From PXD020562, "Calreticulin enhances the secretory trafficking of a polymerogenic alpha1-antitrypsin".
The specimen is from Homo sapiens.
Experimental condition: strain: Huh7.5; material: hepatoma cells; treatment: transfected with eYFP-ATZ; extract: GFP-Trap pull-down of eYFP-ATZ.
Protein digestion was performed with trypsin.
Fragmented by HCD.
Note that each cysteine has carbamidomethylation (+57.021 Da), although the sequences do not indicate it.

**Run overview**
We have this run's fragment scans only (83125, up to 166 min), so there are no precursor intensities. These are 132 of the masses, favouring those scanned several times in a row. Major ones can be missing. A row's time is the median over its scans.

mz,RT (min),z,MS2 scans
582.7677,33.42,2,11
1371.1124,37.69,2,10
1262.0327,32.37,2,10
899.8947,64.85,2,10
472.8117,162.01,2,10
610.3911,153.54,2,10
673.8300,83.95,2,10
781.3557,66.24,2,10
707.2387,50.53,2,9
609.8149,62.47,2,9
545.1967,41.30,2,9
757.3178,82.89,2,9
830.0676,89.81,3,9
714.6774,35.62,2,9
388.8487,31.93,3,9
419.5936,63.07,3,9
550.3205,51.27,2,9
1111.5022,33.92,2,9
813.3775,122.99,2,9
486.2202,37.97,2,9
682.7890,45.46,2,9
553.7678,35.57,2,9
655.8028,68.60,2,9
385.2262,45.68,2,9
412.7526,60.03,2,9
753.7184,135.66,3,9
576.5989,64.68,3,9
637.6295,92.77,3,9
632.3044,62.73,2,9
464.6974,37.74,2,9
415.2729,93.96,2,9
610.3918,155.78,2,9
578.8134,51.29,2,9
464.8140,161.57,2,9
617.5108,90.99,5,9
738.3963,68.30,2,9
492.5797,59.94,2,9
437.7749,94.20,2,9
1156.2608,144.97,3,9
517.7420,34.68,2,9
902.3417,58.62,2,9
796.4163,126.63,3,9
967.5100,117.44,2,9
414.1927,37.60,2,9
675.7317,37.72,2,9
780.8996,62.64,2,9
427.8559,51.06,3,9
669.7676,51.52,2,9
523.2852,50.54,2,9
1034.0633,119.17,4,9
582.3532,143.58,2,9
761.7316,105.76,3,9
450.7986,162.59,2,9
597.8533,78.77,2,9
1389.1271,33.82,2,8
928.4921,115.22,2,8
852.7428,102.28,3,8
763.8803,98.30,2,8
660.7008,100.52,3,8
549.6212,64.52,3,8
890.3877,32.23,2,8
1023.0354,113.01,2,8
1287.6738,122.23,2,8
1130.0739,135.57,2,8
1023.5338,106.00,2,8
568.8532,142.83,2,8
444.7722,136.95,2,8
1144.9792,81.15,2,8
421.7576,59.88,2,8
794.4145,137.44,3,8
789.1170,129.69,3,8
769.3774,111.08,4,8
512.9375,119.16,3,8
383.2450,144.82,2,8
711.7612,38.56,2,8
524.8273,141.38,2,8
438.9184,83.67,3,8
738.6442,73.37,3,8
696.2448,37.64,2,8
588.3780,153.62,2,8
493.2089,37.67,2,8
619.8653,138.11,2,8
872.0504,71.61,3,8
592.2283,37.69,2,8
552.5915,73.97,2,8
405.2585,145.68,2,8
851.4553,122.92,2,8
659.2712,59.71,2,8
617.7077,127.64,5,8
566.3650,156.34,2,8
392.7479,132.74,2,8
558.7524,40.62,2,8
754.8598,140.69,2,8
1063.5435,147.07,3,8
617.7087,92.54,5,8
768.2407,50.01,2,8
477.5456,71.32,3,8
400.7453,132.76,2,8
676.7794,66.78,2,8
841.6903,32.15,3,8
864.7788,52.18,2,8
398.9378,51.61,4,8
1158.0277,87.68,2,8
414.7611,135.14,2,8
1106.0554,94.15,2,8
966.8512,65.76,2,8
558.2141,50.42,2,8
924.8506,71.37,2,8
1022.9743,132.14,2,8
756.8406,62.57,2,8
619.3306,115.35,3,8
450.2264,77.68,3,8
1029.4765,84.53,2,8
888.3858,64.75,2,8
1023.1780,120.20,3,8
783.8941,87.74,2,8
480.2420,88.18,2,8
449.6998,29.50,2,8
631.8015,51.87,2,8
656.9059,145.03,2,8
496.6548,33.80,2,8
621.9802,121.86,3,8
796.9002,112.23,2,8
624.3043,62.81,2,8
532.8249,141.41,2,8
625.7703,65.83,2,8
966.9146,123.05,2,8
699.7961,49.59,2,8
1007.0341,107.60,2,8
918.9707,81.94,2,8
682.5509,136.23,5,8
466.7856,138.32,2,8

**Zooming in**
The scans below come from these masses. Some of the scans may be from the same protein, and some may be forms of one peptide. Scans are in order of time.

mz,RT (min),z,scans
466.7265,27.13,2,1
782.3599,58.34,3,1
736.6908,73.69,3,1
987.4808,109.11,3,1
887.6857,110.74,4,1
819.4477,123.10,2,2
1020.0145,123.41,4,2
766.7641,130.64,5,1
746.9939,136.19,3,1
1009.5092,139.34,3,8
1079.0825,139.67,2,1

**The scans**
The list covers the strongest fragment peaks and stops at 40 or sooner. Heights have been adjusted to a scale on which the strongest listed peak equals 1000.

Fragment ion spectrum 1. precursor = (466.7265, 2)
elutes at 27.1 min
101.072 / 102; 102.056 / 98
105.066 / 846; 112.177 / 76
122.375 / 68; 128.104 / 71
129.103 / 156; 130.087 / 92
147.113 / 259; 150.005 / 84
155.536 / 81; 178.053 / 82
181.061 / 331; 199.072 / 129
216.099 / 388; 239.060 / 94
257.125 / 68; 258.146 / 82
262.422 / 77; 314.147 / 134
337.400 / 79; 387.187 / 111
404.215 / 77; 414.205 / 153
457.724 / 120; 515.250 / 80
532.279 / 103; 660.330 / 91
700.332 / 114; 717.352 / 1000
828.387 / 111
Leading candidate: SQGQQQEK, confident
From: Arf-GAP domain and FG repeat-containing protein 1 (AGFG1, P52594)
Peak annotations: 147.113 [y1], 404.215 [y3], 532.279 [y4], 660.330 [y5], 717.352 [y6], 216.099 [b2], 129.103 [y1-H2O], 130.087 [y1-NH3], 258.146 [y2-H2O], 387.187 [y3-NH3], 515.250 [y4-NH3], 700.332 [y6-NH3], 828.387 [y7-NH3], 414.205 [y7-H2O^2+], 199.072 [b2-NH3], 457.724 [parent-H2O^2+], 257.125 [int QQ], 314.147 [int QGQ], 101.072 [imm(Q)], 102.056 [imm(E)]

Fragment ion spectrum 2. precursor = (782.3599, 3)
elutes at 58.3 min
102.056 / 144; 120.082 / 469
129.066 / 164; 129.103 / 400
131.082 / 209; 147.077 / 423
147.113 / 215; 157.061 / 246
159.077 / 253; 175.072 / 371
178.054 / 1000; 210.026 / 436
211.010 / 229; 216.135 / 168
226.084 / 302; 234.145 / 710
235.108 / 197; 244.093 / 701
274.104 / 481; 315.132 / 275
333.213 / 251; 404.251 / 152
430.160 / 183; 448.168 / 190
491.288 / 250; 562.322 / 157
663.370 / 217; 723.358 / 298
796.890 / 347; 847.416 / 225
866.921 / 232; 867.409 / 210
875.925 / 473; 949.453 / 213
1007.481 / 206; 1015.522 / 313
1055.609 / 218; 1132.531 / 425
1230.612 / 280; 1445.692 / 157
Leading candidate: SSSADFGTFNTSQSHQTASAVSK, confident
From: Arf-GAP domain and FG repeat-containing protein 1 (AGFG1, P52594)
Peak annotations: 147.113 [y1], 234.145 [y2], 333.213 [y3], 404.251 [y4], 491.288 [y5], 562.322 [y6], 663.370 [y7], 1015.522 [y10], 1230.612 [y12], 1445.692 [y14], 723.358 [y14^2+], 796.890 [y15^2+], 847.416 [y16^2+], 875.925 [y17^2+], 949.453 [y18^2+], 175.072 [b2], 448.168 [b5], 129.103 [y1-H2O], 216.135 [y2-H2O], 866.921 [y17-H2O^2+], 867.409 [y17-NH3^2+], 157.061 [b2-H2O], 244.093 [b3-H2O], 315.132 [b4-H2O], 430.160 [b5-H2O], 147.077 [a2], 131.082 [int SA-CO], 159.077 [int SA], 274.104 [int SAD], 120.082 [imm(F)]

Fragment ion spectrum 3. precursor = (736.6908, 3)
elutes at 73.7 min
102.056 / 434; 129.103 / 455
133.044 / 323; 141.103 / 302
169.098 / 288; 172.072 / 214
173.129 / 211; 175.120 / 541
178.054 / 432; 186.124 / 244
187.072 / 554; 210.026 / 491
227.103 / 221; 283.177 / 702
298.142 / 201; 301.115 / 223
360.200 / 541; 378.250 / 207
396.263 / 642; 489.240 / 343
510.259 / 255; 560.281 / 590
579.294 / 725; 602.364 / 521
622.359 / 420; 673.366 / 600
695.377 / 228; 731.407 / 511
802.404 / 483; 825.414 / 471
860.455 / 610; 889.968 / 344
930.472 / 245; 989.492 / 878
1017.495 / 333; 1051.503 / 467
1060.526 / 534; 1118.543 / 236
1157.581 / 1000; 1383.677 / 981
Leading candidate: GGGEEPGKLPEPAEEESQVLR, fairly confident
From: Protein lin-28 homolog B (LIN28B, Q6ZN17)
Peak annotations: 175.120 [y1], 602.364 [y5], 731.407 [y6], 860.455 [y7], 989.492 [y8], 1060.526 [y9], 1157.581 [y10], 579.294 [y10^2+], 1383.677 [y12], 889.968 [y16^2+], 172.072 [b3], 301.115 [b4], 825.414 [b9], 1051.503 [b11], 1017.495 [b20^2+], 141.103 [int PA-CO], 169.098 [int PA], 186.124 [int GK], 187.072 [int GE], 227.103 [int EP], 283.177 [int PGK], 298.142 [int EPA], 396.263 [int PGKL], 622.359 [int PGKLPE], 102.056 [imm(E)]
Looks chimeric with: QPTVTSVCSETSQELAEGQR [z=3] - 360.200 [y3], 489.240 [y4], 560.281 [y5], 673.366 [y6], 802.404 [y7], 930.472 [y8], 1118.543 [y10]

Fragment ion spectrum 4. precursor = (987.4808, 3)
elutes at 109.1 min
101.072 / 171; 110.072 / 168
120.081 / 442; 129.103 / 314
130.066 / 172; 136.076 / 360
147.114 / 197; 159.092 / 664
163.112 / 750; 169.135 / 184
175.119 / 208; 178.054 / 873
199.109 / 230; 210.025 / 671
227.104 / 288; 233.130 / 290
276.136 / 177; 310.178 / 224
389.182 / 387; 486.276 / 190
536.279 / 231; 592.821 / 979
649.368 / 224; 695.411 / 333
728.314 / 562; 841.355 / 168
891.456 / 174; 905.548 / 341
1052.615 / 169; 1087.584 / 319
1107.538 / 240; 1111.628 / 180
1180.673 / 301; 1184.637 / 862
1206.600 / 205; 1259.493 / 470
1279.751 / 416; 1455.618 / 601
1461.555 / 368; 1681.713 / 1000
Leading candidate: KPTPASIPLFQVPEPVTSCEAYEEDR, fairly confident
From: Alpha-fetoprotein (AFP, P02771)
Peak annotations: 175.119 [y1], 1259.493 [y10], 1455.618 [y12], 728.314 [y12^2+], 1681.713 [y14], 841.355 [y14^2+], 695.411 [b7], 905.548 [b9], 1052.615 [b10], 1180.673 [b11], 1279.751 [b12], 310.178 [b3-NH3], 486.276 [int PLFQ], 101.072 [imm(Q)], 120.081 [imm(F)], 136.076 [imm(Y)]
Looks chimeric with: KPEDWDEEMDGEWEPPVIQNPEYK [z=3] - 147.114 [y1], 891.456 [y7], 1087.584 [y9], 1184.637 [y10], 1461.555 [b12]

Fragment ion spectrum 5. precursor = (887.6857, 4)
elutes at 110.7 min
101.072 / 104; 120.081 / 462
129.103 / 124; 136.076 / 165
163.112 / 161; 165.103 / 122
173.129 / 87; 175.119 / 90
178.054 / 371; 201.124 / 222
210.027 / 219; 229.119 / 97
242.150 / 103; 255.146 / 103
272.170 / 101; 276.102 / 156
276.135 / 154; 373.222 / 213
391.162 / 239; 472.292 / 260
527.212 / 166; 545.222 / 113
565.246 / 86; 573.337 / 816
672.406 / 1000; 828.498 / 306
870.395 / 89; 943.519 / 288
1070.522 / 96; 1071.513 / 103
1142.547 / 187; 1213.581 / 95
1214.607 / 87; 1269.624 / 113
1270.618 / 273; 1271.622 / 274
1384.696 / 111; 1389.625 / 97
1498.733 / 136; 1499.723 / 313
Leading candidate: LDDNSIQLFGPGIQPHHCDLTNMDGVVTVTPR via the M+1 peak, fairly confident
From: Afadin (AFDN, P55196)
Peak annotations: 175.119 [y1], 272.170 [y2], 373.222 [y3], 472.292 [y4], 573.337 [y5], 672.406 [y6], 828.498 [y8], 943.519 [y9], 229.119 [b2], 545.222 [b5], 255.146 [y2-NH3], 1213.581 [y22-H2O^2+], 527.212 [b5-H2O], 201.124 [a2], 242.150 [int IQ], 101.072 [imm(Q)], 120.081 [imm(F)]

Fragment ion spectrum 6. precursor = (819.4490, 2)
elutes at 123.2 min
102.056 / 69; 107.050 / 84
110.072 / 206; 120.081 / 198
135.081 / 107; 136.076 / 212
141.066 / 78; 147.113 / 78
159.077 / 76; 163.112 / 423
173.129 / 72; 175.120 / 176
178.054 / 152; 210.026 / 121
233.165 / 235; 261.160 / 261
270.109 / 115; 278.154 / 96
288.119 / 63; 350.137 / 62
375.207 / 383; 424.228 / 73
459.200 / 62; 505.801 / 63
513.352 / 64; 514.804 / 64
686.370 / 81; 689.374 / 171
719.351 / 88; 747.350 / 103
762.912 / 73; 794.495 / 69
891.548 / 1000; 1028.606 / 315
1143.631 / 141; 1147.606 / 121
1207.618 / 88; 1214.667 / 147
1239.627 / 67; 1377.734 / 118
Leading candidate: LFYADHPFIFLVR, confident
From: Serpin H1 (SERPINH1, P50454)
Peak annotations: 175.120 [y1], 794.495 [y6], 891.548 [y7], 1028.606 [y8], 514.804 [y8^2+], 1143.631 [y9], 1214.667 [y10], 1377.734 [y11], 689.374 [y11^2+], 762.912 [y12^2+], 261.160 [b2], 424.228 [b3], 747.350 [b6], 233.165 [a2], 719.351 [a6], 350.137 [int YAD], 110.072 [imm(H)], 120.081 [imm(F)], 136.076 [imm(Y)]

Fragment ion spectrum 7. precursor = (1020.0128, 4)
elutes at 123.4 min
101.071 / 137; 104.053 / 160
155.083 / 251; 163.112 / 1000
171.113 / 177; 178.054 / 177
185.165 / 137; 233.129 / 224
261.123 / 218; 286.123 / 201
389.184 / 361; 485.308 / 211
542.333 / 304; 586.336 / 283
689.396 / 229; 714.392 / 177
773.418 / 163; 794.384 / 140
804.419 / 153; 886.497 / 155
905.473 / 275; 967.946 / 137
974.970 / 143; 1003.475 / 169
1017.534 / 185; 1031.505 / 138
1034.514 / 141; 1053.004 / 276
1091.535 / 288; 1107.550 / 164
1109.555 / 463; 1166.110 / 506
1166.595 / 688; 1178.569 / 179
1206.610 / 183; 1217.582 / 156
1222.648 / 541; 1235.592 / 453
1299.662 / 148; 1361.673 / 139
Leading candidate: VAVN(deam)GVQLHYQQTGEGDHAVLLLPGMLGSGETDFGPQLK, leaning
From: Serine hydrolase BPHL (BPHL, Q86WA6), if the peptide is right
Peak annotations: 485.308 [y4], 542.333 [y5], 689.396 [y6], 804.419 [y7], 905.473 [y8], 1034.514 [y9], 1091.535 [y10], 1178.569 [y11], 1235.592 [y12], 171.113 [b2], 967.946 [b18^2+], 1003.475 [b19^2+], 1053.004 [b20^2+], 1109.555 [b21^2+], 1166.110 [b22^2+], 1222.648 [b23^2+], 1299.662 [b25^2+], 1217.582 [y12-H2O], 1361.673 [y27-NH3^2+], 155.083 [int PG], 286.123 [int PGM], 389.184 [int MLGS], 101.071 [imm(Q)], 104.053 [imm(M)]

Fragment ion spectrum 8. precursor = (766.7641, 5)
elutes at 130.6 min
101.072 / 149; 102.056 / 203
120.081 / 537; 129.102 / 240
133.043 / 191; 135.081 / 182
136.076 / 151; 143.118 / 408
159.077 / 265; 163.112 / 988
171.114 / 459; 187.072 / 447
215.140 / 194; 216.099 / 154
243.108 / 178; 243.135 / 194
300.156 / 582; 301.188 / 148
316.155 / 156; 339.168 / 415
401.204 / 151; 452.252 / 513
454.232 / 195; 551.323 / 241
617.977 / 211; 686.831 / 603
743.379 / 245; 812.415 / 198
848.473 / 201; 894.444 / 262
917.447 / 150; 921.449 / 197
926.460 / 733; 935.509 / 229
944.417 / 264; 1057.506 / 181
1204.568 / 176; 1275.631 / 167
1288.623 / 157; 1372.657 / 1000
Leading candidate: DALTAIEKPTGDEQSSGCLENQLPAFLEELCHEK, tentative
From: Alpha-fetoprotein (AFP, P02771), if the peptide is right
Peak annotations: 944.417 [y7], 1057.506 [y8], 1204.568 [y9], 1372.657 [y11], 686.831 [y11^2+], 743.379 [y12^2+], 187.072 [b2], 300.156 [b3], 401.204 [b4], 129.102 [y1-H2O], 454.232 [b5-H2O], 159.077 [a2], 101.072 [imm(Q)], 102.056 [imm(E)], 120.081 [imm(F)], 133.043 [imm(C(cam))]

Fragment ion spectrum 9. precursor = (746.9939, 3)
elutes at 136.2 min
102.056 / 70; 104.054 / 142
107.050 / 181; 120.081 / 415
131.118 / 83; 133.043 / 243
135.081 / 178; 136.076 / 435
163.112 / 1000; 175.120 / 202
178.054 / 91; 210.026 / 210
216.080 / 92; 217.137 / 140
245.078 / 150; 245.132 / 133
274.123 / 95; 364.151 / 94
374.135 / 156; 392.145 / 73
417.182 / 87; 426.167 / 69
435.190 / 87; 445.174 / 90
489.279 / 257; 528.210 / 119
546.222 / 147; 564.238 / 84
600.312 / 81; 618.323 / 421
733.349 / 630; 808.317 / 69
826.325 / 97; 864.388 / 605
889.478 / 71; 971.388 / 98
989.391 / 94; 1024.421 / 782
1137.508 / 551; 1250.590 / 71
Leading candidate: EDFATFDYILCMDESNLR, confident
From: Low molecular weight phosphotyrosine protein phosphatase (ACP1, P24666)
Peak annotations: 175.120 [y1], 489.279 [y4], 618.323 [y5], 733.349 [y6], 864.388 [y7], 1024.421 [y8], 1137.508 [y9], 1250.590 [y10], 245.078 [b2], 392.145 [b3], 564.238 [b5], 826.325 [b7], 989.391 [b8], 600.312 [y5-H2O], 374.135 [b3-H2O], 445.174 [b4-H2O], 546.222 [b5-H2O], 808.317 [b7-H2O], 971.388 [b8-H2O], 102.056 [a1], 364.151 [a3], 274.123 [int LC], 426.167 [int FDY], 435.190 [int DFAT], 104.054 [imm(M)], 120.081 [imm(F)], 133.043 [imm(C(cam))], 136.076 [imm(Y)]

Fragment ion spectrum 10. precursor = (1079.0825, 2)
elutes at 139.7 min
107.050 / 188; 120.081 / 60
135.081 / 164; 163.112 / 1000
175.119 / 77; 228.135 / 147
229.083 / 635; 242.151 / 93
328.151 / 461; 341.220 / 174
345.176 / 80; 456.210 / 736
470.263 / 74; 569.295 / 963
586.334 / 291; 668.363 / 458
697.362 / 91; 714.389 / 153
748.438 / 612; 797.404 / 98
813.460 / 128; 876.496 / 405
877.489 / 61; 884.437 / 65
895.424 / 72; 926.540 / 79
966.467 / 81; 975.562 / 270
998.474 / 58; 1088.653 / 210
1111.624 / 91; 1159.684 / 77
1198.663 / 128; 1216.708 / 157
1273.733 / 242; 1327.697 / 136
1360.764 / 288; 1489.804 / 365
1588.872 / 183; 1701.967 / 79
Leading candidate: unidentified

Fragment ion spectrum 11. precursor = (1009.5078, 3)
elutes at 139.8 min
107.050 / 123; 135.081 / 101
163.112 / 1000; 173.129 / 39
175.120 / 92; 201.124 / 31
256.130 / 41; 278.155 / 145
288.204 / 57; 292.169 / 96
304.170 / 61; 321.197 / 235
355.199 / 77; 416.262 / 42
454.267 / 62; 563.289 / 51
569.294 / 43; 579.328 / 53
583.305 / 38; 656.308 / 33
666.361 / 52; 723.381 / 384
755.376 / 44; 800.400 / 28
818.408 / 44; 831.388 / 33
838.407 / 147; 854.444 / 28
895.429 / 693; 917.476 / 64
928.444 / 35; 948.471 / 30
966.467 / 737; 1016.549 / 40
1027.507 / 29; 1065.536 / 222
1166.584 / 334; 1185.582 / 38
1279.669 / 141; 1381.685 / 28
Leading candidate: unidentified

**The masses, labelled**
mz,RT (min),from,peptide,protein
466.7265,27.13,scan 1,SQGQQQEK,AGFG1
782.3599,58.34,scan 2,SSSADFGTFNTSQSHQTASAVSK,AGFG1
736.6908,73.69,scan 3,GGGEEPGKLPEPAEEESQVLR,LIN28B
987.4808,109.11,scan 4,KPTPASIPLFQVPEPVTSCEAYEEDR,AFP
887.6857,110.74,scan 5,LDDNSIQLFGPGIQPHHCDLTNMDGVVTVTPR via the M+1 peak,AFDN
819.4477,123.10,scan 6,LFYADHPFIFLVR,SERPINH1
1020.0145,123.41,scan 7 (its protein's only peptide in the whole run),VAVN(deam)GVQLHYQQTGEGDHAVLLLPGMLGSGETDFGPQLK (uncertain),"BPHL, if the peptide is right (rests on one peptide)"
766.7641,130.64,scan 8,DALTAIEKPTGDEQSSGCLENQLPAFLEELCHEK (uncertain),"AFP, if the peptide is right"
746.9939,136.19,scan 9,EDFATFDYILCMDESNLR,ACP1
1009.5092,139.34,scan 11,unassigned,-
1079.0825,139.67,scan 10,unassigned,-

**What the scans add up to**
- Scans 1 and 2: 2 peptides of Arf-GAP domain and FG repeat-containing protein 1 (AGFG1, P52594). These scans cover residues 187-194 and 291-313 of its 562 residues.